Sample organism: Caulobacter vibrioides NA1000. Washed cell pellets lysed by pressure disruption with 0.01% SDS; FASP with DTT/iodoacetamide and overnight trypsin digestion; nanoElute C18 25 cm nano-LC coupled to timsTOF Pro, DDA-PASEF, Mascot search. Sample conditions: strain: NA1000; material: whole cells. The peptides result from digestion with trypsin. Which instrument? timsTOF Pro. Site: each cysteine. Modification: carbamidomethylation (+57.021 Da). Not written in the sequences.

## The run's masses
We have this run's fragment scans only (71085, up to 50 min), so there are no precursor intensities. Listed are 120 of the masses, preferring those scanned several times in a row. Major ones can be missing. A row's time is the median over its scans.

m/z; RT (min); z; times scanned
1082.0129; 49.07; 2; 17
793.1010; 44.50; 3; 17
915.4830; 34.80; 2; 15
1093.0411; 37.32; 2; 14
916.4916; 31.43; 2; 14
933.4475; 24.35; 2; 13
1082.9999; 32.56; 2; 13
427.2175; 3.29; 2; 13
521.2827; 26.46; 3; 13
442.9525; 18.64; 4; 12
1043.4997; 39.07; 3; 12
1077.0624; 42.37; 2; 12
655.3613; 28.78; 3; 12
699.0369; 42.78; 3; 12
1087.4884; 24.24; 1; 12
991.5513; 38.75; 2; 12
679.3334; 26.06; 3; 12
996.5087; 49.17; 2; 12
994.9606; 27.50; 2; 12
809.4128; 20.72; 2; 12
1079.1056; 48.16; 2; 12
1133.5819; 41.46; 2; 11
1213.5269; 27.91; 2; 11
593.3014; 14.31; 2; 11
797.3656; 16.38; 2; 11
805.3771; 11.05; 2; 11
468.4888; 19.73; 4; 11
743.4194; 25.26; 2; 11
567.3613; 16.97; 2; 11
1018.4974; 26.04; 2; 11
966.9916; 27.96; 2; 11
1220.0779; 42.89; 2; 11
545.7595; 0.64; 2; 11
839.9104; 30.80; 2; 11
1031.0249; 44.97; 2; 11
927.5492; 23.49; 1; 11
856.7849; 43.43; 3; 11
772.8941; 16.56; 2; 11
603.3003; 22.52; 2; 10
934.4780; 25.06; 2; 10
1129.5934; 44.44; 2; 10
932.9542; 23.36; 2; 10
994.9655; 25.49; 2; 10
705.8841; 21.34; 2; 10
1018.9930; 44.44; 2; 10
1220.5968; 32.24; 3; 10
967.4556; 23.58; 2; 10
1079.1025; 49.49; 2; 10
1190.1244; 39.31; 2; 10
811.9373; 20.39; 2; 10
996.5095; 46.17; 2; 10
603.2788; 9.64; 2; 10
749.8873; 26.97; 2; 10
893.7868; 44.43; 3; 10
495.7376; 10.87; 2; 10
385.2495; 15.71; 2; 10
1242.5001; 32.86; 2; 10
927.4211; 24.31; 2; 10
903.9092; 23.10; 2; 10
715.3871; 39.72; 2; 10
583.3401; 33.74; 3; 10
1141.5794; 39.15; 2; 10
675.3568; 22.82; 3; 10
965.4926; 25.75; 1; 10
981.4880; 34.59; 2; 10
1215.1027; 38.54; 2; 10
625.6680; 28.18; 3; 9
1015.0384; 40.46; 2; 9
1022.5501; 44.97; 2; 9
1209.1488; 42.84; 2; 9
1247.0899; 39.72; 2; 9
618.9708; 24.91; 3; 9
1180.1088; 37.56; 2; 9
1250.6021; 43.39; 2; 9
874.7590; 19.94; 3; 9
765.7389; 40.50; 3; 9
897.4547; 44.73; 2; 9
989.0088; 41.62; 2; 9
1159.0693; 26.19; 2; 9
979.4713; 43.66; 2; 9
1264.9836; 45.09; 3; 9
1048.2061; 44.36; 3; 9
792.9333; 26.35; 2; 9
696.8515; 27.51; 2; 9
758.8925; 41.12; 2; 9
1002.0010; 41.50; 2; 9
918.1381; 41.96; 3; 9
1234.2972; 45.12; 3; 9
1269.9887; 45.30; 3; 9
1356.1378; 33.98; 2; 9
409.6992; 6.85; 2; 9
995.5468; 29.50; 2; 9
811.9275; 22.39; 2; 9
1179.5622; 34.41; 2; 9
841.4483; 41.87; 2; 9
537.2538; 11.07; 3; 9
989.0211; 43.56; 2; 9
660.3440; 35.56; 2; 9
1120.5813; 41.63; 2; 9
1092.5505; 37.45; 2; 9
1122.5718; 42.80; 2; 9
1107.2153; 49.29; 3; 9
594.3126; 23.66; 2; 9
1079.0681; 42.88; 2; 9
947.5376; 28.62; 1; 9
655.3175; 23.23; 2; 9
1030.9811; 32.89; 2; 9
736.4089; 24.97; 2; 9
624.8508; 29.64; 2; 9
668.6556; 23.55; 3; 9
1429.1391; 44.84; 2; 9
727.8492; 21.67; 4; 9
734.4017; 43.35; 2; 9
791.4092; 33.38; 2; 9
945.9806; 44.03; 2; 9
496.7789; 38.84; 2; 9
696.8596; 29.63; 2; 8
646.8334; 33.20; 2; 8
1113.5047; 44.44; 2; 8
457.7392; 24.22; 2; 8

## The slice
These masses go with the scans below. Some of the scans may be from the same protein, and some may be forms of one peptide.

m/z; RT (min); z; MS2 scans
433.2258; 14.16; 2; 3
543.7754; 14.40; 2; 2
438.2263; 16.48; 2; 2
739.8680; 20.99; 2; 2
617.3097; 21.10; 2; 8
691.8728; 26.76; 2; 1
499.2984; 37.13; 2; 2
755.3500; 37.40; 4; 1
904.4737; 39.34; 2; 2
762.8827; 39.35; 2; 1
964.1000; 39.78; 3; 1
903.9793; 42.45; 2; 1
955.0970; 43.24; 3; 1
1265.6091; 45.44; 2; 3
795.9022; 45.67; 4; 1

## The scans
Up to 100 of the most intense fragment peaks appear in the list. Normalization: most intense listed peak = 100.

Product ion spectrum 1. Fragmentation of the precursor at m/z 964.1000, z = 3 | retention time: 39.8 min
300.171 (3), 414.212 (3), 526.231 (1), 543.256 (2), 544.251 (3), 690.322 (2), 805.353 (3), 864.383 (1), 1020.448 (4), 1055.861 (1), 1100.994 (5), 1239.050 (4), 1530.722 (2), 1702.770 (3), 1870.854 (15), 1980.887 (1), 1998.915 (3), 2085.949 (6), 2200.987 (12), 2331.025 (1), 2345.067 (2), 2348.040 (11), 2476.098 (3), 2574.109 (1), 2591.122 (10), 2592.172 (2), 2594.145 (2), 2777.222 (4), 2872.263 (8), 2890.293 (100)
What each peak is: 300.171 [b2], 414.212 [b3], 526.231 [b4-NH3], 543.256 [b4], 690.322 [b5], 805.353 [b6], 864.383 [y24+++], 1020.448 [b8], 1100.994 [y21++], 1239.050 [y23++], 1530.722 [y14], 1702.770 [y16], 1870.854 [y18], 1980.887 [y19-H2O], 1998.915 [y19], 2085.949 [y20], 2200.987 [y21], 2331.025 [y22-NH3], 2348.040 [y22], 2574.109 [y24-NH3], 2591.122 [y24], 2777.222 [y25], 2890.293 [precursor]
Match: LWNEFDSQPAGDFAHDDSDEAALALR
How sure: 0.90
Not ruled out: n/a
Source protein: Leucine--tRNA ligase (leuS, B8GW27)

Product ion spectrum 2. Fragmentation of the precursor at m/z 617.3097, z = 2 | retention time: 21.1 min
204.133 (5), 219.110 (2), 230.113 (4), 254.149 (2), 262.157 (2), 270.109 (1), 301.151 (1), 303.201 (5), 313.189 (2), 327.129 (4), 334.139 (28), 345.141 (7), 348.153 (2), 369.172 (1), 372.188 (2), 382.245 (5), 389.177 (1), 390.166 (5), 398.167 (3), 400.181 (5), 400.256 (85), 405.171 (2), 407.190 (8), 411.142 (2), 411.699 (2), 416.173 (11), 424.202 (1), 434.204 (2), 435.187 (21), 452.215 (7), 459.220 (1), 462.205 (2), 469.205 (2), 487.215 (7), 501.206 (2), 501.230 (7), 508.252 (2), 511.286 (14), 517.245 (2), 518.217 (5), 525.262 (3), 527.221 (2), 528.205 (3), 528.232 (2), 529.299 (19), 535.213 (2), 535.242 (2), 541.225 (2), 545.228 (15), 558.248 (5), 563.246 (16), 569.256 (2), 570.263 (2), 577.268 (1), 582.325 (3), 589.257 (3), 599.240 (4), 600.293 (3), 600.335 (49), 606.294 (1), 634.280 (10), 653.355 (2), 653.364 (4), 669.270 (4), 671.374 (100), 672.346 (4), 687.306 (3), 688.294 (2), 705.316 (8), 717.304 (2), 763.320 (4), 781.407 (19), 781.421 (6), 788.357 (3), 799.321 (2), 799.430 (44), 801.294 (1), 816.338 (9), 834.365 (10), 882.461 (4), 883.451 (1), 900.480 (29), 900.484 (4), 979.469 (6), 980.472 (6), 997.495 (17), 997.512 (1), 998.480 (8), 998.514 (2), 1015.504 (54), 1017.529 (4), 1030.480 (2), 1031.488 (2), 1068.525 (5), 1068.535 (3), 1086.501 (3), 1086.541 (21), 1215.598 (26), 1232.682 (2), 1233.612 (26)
What each peak is: 204.133 [y2], 219.110 [b2], 230.113 [internal TQ], 254.149 [internal PVG], 301.151 [internal TQA], 303.201 [y3], 327.129 [internal DTQ-H2O], 334.139 [b3], 345.141 [internal DTQ], 372.188 [internal TQAA], 382.245 [y4-H2O], 400.181 [internal QAAE], 400.256 [y4], 407.190 [a4], 435.187 [b4], 508.252 [y10++], 511.286 [y5-H2O], 529.299 [y5], 545.228 [b5-H2O], 563.246 [b5], 582.325 [y6-H2O], 600.335 [y6], 634.280 [b6], 653.364 [y7-H2O], 671.374 [y7], 687.306 [b7-H2O], 688.294 [b7-NH3], 705.316 [b7], 781.421 [y8-H2O], 799.430 [y8], 816.338 [b8-H2O], 834.365 [b8], 882.461 [y9-H2O], 883.451 [y9-NH3], 900.480 [y9], 997.495 [y10-H2O], 998.480 [y10-NH3], 1015.504 [y10], 1030.480 [b10], 1031.488 [b10 isotope], 1068.535 [y11-H2O], 1086.541 [y11], 1233.612 [precursor]
Match: FADTQAAEPVGK
How sure: 0.99
Not ruled out: n/a
Source protein: Leucine--tRNA ligase (leuS, B8GW27)

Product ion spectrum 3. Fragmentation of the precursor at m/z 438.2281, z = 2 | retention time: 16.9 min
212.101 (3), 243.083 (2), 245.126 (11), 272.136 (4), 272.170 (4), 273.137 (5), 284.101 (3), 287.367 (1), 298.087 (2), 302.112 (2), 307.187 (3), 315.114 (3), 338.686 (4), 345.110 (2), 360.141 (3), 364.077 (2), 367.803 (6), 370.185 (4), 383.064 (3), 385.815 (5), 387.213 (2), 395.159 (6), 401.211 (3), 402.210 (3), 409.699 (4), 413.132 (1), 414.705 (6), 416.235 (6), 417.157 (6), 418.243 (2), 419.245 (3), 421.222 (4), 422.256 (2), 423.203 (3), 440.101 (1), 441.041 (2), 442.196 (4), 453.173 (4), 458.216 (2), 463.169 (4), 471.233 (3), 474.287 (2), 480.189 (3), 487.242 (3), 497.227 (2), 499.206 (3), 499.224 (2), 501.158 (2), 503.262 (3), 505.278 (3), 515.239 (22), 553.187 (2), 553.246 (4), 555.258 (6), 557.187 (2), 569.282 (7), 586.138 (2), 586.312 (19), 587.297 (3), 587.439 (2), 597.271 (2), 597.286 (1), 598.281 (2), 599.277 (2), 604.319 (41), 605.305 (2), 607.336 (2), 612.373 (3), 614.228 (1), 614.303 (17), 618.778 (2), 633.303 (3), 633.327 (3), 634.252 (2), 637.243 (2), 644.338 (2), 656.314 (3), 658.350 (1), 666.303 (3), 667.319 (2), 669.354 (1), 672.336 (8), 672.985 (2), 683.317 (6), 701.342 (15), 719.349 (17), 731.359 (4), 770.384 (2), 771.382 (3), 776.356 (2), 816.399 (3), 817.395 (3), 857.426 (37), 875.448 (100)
What each peak is: 245.126 [y2-NH3], 272.136 [b2], 401.211 [y4-NH3], 418.243 [y4], 458.216 [b3], 487.242 [a4], 497.227 [b4-H2O], 515.239 [b4], 586.312 [y5-H2O], 587.297 [y5-NH3], 597.271 [b5-NH3], 604.319 [y5], 614.303 [b5], 683.317 [b6-H2O], 701.342 [b6], 719.349 [y6], 875.448 [precursor]
Match: RDWGVSR
How sure: 0.99
Not ruled out: n/a
Source protein: Leucine--tRNA ligase (leuS, B8GW27)

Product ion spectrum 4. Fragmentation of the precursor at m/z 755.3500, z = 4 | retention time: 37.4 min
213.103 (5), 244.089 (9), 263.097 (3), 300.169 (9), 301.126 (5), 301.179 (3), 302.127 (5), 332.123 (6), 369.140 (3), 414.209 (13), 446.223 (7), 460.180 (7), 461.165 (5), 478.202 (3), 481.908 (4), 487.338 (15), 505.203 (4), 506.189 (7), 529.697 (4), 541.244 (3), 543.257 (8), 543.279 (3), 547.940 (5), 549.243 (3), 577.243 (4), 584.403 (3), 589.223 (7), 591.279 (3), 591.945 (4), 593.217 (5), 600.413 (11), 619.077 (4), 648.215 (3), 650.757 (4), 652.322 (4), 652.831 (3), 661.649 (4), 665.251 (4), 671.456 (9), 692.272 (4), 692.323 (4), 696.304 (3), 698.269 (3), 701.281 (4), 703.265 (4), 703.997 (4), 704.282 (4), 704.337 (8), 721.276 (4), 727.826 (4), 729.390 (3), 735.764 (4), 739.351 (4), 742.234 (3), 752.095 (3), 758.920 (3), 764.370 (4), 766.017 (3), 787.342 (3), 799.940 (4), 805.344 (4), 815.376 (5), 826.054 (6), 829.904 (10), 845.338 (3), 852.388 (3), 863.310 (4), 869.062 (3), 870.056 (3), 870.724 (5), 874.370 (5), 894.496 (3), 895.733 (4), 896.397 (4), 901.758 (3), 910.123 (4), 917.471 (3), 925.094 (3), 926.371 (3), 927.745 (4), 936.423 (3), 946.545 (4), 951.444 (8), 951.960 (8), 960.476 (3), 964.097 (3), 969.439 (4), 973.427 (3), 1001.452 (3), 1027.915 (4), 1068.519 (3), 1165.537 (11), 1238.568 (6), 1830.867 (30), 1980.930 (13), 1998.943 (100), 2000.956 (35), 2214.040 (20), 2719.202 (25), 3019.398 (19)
Compared with scan 1, the neutral mass is about 128.09 Da heavier. Recurring here: scan 1's b2, b3, b4 and b6. Moved by the same mass: scan 1's y16 to 1830.867 (y17 here), y18 to 1998.943 (y19 here), y20 to 2214.040 (y21 here), y24 to 2719.202 (y25 here).
What each peak is: 300.169 [b2], 301.126 [internal WN], 414.209 [b3], 487.338 [y4], 506.189 [internal NEFD], 543.257 [b4], 591.945 [y16+++], 600.413 [y5], 652.322 [y12++], 671.456 [y6], 787.342 [b6-H2O], 805.344 [b6], 826.054 [y23+++], 829.904 [y15++], 869.062 [y24+++], 874.370 [b7-H2O], 951.444 [y18++], 1238.568 [y23++], 1830.867 [y17], 1980.930 [y19-H2O], 1998.943 [y19], 2214.040 [y21], 2719.202 [y25]
Match: LWNEFDSQPAGDFAHDDSDEAALALRK
How sure: 0.99
Not ruled out: n/a
Source protein: Leucine--tRNA ligase (leuS, B8GW27)

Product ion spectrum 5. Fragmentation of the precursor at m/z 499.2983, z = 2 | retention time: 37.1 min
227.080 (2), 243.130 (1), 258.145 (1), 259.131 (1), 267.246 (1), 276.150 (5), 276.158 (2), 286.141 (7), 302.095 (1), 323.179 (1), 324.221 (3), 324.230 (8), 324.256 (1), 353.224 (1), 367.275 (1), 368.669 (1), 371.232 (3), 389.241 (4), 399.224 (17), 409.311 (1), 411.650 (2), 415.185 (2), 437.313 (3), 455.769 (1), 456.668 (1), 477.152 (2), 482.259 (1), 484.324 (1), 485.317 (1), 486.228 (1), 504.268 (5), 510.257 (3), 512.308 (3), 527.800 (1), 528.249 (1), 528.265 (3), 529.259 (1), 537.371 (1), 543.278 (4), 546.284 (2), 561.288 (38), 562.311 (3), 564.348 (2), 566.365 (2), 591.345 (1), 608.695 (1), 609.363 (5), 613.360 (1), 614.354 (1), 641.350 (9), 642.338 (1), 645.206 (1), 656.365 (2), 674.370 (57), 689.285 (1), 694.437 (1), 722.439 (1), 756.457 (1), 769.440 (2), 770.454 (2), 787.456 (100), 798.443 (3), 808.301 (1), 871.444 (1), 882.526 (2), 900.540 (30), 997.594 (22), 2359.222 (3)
What each peak is: 258.145 [y2-H2O], 259.131 [y2-NH3], 276.158 [y2], 286.141 [internal IGD], 324.230 [b3], 371.232 [y3-H2O], 389.241 [y3], 399.224 [internal IIGD], 415.185 [internal GDIE], 437.313 [b4], 504.268 [y4], 543.278 [y5-H2O], 561.288 [y5], 591.345 [b6-H2O], 609.363 [b6], 656.365 [y6-H2O], 674.370 [y6], 722.439 [b7], 769.440 [y7-H2O], 787.456 [y7], 882.526 [y8-H2O], 900.540 [y8], 997.594 [precursor]
Match: PIIIGDIEK
How sure: 0.75
Not ruled out: PILIGDIEK (0.25)
The I/L forms fit the peaks equally well.
Source protein: Leucine--tRNA ligase (leuS, B8GW27)

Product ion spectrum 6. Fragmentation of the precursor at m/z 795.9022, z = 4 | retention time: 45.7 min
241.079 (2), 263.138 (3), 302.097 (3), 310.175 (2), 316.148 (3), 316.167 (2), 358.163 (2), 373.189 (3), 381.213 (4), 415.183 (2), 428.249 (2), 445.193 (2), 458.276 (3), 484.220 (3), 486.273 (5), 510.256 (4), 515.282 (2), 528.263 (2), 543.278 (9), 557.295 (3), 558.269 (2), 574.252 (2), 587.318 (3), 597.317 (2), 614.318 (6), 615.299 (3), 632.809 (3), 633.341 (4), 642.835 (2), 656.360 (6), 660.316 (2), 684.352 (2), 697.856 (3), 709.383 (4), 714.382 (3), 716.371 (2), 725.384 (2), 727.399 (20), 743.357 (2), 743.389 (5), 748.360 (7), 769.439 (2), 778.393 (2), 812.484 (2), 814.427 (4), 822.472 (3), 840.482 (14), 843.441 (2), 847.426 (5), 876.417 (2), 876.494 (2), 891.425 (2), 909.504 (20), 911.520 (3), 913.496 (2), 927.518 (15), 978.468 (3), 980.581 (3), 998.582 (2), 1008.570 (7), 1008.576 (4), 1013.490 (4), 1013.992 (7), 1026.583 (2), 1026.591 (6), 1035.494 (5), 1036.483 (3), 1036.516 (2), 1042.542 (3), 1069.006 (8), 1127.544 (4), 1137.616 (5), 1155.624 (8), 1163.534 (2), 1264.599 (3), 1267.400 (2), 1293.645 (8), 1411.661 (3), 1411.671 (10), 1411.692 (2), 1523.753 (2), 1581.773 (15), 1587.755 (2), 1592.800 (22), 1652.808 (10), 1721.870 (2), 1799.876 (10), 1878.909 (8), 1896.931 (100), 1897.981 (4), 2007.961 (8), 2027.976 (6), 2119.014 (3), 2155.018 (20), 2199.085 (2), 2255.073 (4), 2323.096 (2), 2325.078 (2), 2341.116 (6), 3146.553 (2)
What each peak is: 302.097 [internal DEG], 310.175 [y2], 316.148 [internal SVE], 316.167 [internal PFA], 358.163 [internal VEE], 373.189 [internal PFAG], 381.213 [y3], 415.183 [internal DEGL], 428.249 [b4], 445.193 [internal SVEE], 486.273 [internal PFAGL], 510.256 [y4], 557.295 [b5], 614.318 [b6], 632.809 [y11++], 633.341 [internal PFAGLF], 642.835 [b12++], 709.383 [b7-H2O], 727.399 [b7], 748.360 [y6], 812.484 [a8], 822.472 [b8-H2O], 840.482 [b8], 847.426 [y7], 909.504 [b9-H2O], 927.518 [b9], 978.468 [y8], 998.582 [a10], 1008.570 [b10-H2O], 1013.490 [y18++], 1013.992 [y18++ isotope], 1026.583 [b10], 1035.494 [y9], 1069.006 [y19-H2O++], 1127.544 [y20++], 1137.616 [b11-H2O], 1155.624 [b11], 1264.599 [y11], 1411.671 [y12], 1581.773 [y14], 1652.808 [y15], 1799.876 [y16], 1878.909 [y17-H2O], 1896.931 [y17], 2007.961 [y18-H2O], 2155.018 [y19], 2323.096 [y21-H2O], 2341.116 [y21]
Match: ALKDEGLLSVEEPFAGLFTQGMVTHEAYK
How sure: 0.99
Not ruled out: n/a
Source protein: Leucine--tRNA ligase (leuS, B8GW27)

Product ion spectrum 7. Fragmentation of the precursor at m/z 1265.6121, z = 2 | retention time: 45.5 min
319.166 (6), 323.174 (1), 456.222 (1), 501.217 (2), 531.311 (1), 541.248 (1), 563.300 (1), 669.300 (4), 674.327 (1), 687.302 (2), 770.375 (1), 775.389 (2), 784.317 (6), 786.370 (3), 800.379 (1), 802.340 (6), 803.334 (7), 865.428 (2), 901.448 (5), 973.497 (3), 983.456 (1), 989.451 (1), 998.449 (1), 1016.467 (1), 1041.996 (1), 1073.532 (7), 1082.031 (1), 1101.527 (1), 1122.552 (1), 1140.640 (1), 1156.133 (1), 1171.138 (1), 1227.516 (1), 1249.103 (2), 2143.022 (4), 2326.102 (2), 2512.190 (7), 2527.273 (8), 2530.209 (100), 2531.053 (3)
What each peak is: 319.166 [y3], 531.311 [y5], 669.300 [b6-H2O], 687.302 [b6], 784.317 [b7-H2O], 802.340 [b7], 973.497 [y9], 998.449 [b9], 1227.516 [b11-NH3], 2530.209 [precursor]
Match: EASVNWDPVDMTVLANEQVIDGK
How sure: 0.90
Not ruled out: n/a
Source protein: Leucine--tRNA ligase (leuS, B8GW27)

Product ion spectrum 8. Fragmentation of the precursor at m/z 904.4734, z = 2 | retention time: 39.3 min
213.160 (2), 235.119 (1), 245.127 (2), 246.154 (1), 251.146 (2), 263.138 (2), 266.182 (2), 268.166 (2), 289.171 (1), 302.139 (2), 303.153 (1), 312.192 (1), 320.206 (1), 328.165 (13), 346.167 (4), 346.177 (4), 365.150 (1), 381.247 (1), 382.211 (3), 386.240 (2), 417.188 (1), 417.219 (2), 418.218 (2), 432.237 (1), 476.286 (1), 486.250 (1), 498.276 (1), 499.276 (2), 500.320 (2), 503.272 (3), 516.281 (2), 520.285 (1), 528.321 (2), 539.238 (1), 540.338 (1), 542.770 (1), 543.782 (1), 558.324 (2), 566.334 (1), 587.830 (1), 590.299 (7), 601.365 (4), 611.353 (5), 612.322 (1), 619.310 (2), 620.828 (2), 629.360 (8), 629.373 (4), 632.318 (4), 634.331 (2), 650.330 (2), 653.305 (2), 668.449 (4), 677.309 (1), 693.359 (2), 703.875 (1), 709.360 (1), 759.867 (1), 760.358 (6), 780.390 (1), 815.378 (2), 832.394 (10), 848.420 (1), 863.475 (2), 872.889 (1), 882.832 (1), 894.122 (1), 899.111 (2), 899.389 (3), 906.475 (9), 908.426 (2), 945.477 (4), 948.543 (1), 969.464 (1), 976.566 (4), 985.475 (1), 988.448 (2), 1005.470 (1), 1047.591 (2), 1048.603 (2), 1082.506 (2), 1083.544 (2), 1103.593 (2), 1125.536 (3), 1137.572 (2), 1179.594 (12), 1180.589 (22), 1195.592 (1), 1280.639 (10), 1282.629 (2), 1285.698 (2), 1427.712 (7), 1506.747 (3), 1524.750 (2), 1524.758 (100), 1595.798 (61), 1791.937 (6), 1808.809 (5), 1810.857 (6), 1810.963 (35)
What each peak is: 213.160 [b2], 235.119 [internal PH], 245.127 [internal PF], 246.154 [y2], 266.182 [b3-H2O], 268.166 [internal VAP], 328.165 [internal PFT-H2O], 346.177 [internal PFT], 381.247 [b4], 432.237 [y3], 486.250 [y4-NH3], 500.320 [a5], 503.272 [y4], 528.321 [b5], 590.299 [y10++], 611.353 [b6-H2O], 629.360 [b6], 632.318 [y5], 815.378 [y7-NH3], 832.394 [y7], 863.475 [b8], 945.477 [y8], 976.566 [b9], 1047.591 [b10], 1048.603 [b10 isotope], 1179.594 [y10], 1280.639 [y11], 1427.712 [y12], 1506.747 [y13-H2O], 1524.758 [y13], 1595.798 [y14]
Match: LVAPFTPHLAEEAWAR
How sure: 0.99
Not ruled out: n/a
Source protein: Leucine--tRNA ligase (leuS, B8GW27)

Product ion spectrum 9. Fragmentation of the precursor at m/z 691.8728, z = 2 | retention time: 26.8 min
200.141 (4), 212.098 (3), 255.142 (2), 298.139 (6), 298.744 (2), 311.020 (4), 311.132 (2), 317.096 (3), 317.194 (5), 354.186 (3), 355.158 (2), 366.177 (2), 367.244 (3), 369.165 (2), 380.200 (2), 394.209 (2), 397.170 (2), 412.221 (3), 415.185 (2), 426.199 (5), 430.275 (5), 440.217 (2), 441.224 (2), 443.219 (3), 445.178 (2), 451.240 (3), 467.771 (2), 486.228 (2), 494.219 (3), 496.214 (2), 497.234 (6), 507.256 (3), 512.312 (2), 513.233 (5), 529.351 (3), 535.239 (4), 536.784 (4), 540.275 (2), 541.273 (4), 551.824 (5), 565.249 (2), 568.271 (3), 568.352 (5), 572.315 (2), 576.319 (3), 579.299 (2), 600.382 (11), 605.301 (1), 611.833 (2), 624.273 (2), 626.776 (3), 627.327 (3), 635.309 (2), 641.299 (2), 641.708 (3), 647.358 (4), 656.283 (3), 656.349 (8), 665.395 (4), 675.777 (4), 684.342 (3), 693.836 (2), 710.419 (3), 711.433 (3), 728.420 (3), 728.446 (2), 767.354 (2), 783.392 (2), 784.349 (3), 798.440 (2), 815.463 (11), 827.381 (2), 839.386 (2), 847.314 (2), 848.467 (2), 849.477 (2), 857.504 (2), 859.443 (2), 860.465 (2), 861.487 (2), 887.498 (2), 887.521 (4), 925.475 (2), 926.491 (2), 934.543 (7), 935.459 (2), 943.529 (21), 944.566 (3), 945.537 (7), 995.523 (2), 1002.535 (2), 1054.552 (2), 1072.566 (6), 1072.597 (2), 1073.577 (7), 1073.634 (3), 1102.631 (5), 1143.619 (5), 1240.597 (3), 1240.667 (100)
What each peak is: 298.139 [internal PAE], 317.194 [y3], 355.158 [internal PAEG], 412.221 [a5], 426.199 [internal PAEGA], 430.275 [y4], 440.217 [b5], 497.234 [b6], 512.312 [y5-NH3], 513.233 [internal PAEGAS], 529.351 [y5], 536.784 [y11++], 540.275 [a7], 568.271 [b7], 572.315 [y12++], 600.382 [y6], 611.833 [y13-H2O++], 647.358 [y14-H2O++], 656.349 [y14++], 728.446 [y7], 798.440 [y8-NH3], 815.463 [y8], 926.491 [y10-NH3], 935.459 [b11-H2O], 943.529 [y10], 1054.552 [y11-H2O], 1072.566 [y11], 1073.577 [y11 isotope], 1143.619 [y12], 1240.667 [y13]
Match: AAPAEGASQAVLAAR
How sure: 0.99
Not ruled out: n/a
Source protein: Leucine--tRNA ligase (leuS, B8GW27)

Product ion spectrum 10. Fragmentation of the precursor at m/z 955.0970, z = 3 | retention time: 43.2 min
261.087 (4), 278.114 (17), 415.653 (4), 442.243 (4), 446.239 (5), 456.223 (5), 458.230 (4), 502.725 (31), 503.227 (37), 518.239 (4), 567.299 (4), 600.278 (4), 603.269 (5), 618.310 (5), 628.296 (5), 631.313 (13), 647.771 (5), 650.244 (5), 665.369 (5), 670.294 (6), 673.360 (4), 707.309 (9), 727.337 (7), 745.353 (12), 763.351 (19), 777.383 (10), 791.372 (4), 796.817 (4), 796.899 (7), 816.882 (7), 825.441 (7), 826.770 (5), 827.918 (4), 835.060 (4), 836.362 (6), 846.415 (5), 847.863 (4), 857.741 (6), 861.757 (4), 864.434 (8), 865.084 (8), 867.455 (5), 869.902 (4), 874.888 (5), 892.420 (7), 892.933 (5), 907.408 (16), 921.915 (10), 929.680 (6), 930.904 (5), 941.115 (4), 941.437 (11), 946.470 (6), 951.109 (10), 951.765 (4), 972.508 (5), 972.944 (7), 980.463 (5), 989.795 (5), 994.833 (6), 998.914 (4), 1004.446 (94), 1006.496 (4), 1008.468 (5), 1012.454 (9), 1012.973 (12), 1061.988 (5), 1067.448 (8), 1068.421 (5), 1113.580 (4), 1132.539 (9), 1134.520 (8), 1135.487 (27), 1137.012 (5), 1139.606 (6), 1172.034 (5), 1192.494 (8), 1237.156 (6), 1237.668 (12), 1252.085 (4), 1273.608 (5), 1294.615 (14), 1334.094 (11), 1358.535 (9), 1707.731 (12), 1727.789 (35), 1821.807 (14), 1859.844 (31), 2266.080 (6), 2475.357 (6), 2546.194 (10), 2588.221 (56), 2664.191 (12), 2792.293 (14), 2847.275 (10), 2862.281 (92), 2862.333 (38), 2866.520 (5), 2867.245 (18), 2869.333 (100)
What each peak is: 502.725 [y9++], 503.227 [y9++ isotope], 518.239 [b5], 600.278 [b6-NH3], 670.294 [y12++], 707.309 [y6], 727.337 [b13++], 836.362 [y7], 847.863 [y15-NH3++], 867.455 [b8], 907.408 [y8], 921.915 [b17-NH3++], 998.914 [y18++], 1004.446 [y9], 1067.448 [y19++], 1135.487 [y10], 1192.494 [y11], 1859.844 [b17], 2664.191 [y24], 2792.293 [y25]
Match: AQGFNVLHPMGWDAFGMPAENAAM(+15.99)ER
How sure: 0.99
Not ruled out: n/a
Source protein: Leucine--tRNA ligase (leuS, B8GW27)

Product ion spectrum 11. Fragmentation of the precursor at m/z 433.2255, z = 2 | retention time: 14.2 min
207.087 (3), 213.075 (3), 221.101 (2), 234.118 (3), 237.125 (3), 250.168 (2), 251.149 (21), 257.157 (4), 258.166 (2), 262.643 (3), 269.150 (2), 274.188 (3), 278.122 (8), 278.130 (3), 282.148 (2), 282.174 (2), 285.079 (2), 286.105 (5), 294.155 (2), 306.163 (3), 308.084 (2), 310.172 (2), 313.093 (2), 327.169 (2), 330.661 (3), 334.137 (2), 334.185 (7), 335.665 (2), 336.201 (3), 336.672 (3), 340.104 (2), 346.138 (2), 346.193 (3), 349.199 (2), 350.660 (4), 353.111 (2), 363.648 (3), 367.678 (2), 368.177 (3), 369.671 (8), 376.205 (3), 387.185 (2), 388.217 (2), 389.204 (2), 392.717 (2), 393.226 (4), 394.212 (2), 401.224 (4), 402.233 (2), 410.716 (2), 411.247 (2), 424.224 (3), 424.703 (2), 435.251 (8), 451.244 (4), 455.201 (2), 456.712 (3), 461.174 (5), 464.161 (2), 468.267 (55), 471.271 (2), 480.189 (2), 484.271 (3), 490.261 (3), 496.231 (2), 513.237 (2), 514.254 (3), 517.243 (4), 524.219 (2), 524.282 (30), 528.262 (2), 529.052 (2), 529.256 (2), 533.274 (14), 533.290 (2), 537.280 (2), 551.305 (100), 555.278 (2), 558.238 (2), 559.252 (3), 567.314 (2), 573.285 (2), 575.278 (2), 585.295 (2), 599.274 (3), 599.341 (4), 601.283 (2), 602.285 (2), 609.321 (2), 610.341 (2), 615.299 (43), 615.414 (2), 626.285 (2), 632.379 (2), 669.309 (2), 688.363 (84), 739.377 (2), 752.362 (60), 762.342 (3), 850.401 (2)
What each peak is: 251.149 [b2], 257.157 [y2-NH3], 274.188 [y2], 294.155 [internal GHV], 334.185 [b3-CH4SO], 368.177 [y6-NH3++], 394.212 [y3-NH3], 401.224 [precursor-CH4SO++], 411.247 [y3], 424.224 [precursor-H2O++], 451.244 [y4-NH3], 455.201 [b4], 468.267 [y4], 551.305 [y5-CH4SO], 615.299 [y5], 688.363 [y6-CH4SO], 752.362 [y6]
Match: IHM(+15.99)GHVR
How sure: 0.99
Not ruled out: n/a
Source protein: Leucine--tRNA ligase (leuS, B8GW27)

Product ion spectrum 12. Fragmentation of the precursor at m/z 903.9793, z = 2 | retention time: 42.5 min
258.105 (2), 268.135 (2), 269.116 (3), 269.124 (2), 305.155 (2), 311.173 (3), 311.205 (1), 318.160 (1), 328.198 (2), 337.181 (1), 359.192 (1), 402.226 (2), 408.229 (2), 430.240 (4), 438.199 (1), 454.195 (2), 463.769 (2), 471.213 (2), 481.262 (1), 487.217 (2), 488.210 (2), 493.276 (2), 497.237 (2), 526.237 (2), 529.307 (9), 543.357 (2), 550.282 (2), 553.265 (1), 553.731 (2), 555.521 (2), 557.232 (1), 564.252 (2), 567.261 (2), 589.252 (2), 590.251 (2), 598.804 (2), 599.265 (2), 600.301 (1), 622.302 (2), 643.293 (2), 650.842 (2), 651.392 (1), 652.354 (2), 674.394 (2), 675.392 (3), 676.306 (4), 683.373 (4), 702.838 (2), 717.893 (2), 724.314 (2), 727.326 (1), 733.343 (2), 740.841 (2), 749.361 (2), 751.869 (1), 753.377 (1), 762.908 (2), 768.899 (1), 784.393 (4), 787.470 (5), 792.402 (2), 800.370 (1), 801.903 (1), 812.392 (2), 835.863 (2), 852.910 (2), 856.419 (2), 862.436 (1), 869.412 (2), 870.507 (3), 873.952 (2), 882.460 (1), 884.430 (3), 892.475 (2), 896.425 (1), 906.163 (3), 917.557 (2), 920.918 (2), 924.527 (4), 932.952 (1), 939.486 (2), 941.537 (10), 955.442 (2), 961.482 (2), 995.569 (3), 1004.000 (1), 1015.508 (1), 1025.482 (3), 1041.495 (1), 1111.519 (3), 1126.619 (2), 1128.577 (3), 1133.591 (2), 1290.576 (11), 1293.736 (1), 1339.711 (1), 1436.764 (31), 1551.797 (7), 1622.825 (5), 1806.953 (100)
What each peak is: 674.394 [y6], 787.470 [y7], 812.392 [b8], 924.527 [y8], 995.569 [y9], 1126.619 [y10], 1133.591 [b11], 1339.711 [y12], 1436.764 [y13], 1551.797 [y14], 1622.825 [y15], 1806.953 [precursor]
Match: ALADPNVMAHLEGLTVR
How sure: 0.99
Not ruled out: n/a
Source protein: Leucine--tRNA ligase (leuS, B8GW27)

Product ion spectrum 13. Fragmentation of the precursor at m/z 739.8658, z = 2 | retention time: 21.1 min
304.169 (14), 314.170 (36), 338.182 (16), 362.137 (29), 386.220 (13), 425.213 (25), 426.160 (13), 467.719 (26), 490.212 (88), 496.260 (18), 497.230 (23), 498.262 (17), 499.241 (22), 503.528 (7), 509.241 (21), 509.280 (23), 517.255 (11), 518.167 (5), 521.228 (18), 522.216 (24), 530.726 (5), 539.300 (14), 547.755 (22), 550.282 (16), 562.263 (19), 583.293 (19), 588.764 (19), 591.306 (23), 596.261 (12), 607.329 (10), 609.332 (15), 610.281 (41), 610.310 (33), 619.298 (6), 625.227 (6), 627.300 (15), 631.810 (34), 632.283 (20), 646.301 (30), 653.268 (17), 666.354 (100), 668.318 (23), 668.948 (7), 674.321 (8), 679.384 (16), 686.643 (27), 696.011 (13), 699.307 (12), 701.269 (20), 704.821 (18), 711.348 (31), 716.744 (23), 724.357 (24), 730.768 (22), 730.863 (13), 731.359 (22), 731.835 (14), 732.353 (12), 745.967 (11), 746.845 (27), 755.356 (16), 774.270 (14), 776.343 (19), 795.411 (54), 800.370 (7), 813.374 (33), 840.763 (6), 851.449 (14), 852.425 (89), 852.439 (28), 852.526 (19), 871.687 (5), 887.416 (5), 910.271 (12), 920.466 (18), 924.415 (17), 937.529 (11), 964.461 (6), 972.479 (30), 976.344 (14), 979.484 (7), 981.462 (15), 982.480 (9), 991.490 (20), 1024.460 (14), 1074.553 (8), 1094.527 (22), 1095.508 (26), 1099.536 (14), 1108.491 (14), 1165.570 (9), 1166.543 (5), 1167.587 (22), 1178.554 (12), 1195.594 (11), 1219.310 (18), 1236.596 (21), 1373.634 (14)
What each peak is: 314.170 [b3], 338.182 [y2], 499.241 [b5], 547.755 [y10++], 583.293 [y11++], 609.332 [y5], 610.281 [b6-NH3], 627.300 [b6], 666.354 [y6], 674.321 [y13-H2O++], 730.863 [precursor-H2O++], 731.359 [precursor-NH3++], 795.411 [y7], 813.374 [b8], 852.425 [y8], 924.415 [b10-NH3], 1024.460 [b11-H2O], 1094.527 [y10], 1165.570 [y11], 1236.596 [y12]
Match: IEAANQGQ(+0.98)GATVYR
How sure: 0.95
Not ruled out: n/a
Source protein: Leucine--tRNA ligase (leuS, B8GW27)

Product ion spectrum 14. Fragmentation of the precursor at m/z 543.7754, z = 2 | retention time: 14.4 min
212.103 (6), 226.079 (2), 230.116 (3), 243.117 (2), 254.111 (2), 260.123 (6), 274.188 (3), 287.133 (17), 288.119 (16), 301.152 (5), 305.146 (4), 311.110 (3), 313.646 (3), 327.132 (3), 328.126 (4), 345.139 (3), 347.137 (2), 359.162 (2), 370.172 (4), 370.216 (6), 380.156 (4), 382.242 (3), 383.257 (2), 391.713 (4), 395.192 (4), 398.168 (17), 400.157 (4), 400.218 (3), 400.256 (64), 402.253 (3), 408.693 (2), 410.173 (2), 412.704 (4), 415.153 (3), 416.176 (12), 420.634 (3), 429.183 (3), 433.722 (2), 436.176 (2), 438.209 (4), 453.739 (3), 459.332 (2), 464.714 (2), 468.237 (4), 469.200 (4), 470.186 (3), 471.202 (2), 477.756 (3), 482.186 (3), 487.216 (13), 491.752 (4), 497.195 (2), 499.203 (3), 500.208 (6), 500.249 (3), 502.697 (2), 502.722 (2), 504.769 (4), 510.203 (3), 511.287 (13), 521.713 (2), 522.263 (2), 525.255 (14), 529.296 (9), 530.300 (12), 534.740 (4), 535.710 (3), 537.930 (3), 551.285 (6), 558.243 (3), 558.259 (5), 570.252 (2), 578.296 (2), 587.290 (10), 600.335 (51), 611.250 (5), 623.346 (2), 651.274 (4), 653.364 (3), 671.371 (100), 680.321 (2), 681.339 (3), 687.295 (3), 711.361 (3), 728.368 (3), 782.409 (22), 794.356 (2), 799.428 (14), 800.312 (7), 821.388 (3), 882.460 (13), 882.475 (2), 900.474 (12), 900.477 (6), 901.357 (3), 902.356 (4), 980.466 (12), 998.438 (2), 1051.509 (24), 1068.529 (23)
Relative to scan 2, this peptide measures about 147.07 Da lighter. Shared peaks include that scan's y4, y5, y6, y7, y8 and y9. Shifted by that mass: that scan's b4 to 288.119 (b3 here), b5 to 416.176 (b4 here), b6 to 487.216 (b5 here), b8 to 687.295 (b7 here).
What each peak is: 260.123 [a3], 288.119 [b3], 301.152 [internal TQA], 327.132 [internal DTQ-H2O], 345.139 [internal DTQ], 382.242 [y4-H2O], 398.168 [b4-H2O], 400.218 [y8++], 400.256 [y4], 416.176 [b4], 469.200 [b5-H2O], 470.186 [b5-NH3], 487.216 [b5], 511.287 [y5-H2O], 529.296 [y5], 600.335 [y6], 653.364 [y7-H2O], 671.371 [y7], 687.295 [b7], 782.409 [y8-NH3], 799.428 [y8], 882.475 [y9-H2O], 900.477 [y9]
Match: ADTQAAEPVGK
How sure: 0.99
Not ruled out: n/a
Source protein: Leucine--tRNA ligase (leuS, B8GW27)

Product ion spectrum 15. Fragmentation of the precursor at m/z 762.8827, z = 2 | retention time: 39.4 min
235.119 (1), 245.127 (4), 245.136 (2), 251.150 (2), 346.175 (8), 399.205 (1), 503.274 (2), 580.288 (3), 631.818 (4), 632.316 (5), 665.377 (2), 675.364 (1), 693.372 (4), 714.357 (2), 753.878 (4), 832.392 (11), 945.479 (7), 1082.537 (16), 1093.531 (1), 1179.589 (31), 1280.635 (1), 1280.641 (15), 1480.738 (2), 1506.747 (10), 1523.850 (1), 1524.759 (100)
Relative to scan 8, this peptide measures about 283.18 Da lighter. The peaks in common include that scan's y4, y5, y7, y8, y10 and y11. Shifted by that mass: that scan's b6 to 346.175 (b3 here), b8 to 580.288 (b5 here), b9 to 693.372 (b6 here).
What each peak is: 235.119 [internal PH], 245.127 [b2], 251.150 [internal HL], 346.175 [b3], 503.274 [y4], 580.288 [b5], 631.818 [y11-H2O++], 632.316 [y5], 665.377 [a6], 675.364 [b6-H2O], 693.372 [b6], 714.357 [y12++], 753.878 [precursor-H2O++], 832.392 [y7], 945.479 [y8], 1082.537 [y9], 1093.531 [b10], 1179.589 [y10], 1280.635 [y11], 1524.759 [precursor]
Match: PFTPHLAEEAWAR
How sure: 0.99
Not ruled out: n/a
Source protein: Leucine--tRNA ligase (leuS, B8GW27)

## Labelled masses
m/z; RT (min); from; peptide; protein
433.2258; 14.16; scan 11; IHM(+15.99)GHVR; leuS
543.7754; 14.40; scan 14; ADTQAAEPVGK; leuS
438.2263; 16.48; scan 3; RDWGVSR; leuS
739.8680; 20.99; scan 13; IEAANQGQ(+0.98)GATVYR; leuS
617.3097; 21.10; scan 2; FADTQAAEPVGK; leuS
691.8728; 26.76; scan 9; AAPAEGASQAVLAAR; leuS
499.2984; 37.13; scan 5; PIIIGDIEK (I or L uncertain); leuS
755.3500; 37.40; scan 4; LWNEFDSQPAGDFAHDDSDEAALALRK; leuS
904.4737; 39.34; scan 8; LVAPFTPHLAEEAWAR; leuS
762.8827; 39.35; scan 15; PFTPHLAEEAWAR; leuS
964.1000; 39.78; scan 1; LWNEFDSQPAGDFAHDDSDEAALALR; leuS
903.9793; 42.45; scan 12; ALADPNVMAHLEGLTVR; leuS
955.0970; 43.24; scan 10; AQGFNVLHPMGWDAFGMPAENAAM(+15.99)ER; leuS
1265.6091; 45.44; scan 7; EASVNWDPVDMTVLANEQVIDGK; leuS
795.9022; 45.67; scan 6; ALKDEGLLSVEEPFAGLFTQGMVTHEAYK; leuS

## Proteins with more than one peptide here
- Scans 1, 2, 3, 4, 5, 6, 7, 8, 9, 10, 11, 12, 13, 14 and 15: 15 peptides of Leucine--tRNA ligase (leuS, B8GW27). These scans cover residues 48-54, 68-93, 153-175, 411-424, 426-432, 513-524, 556-584, 615-623, 677-703, 737-751, 761-776 and 830-846 of its 861 residues.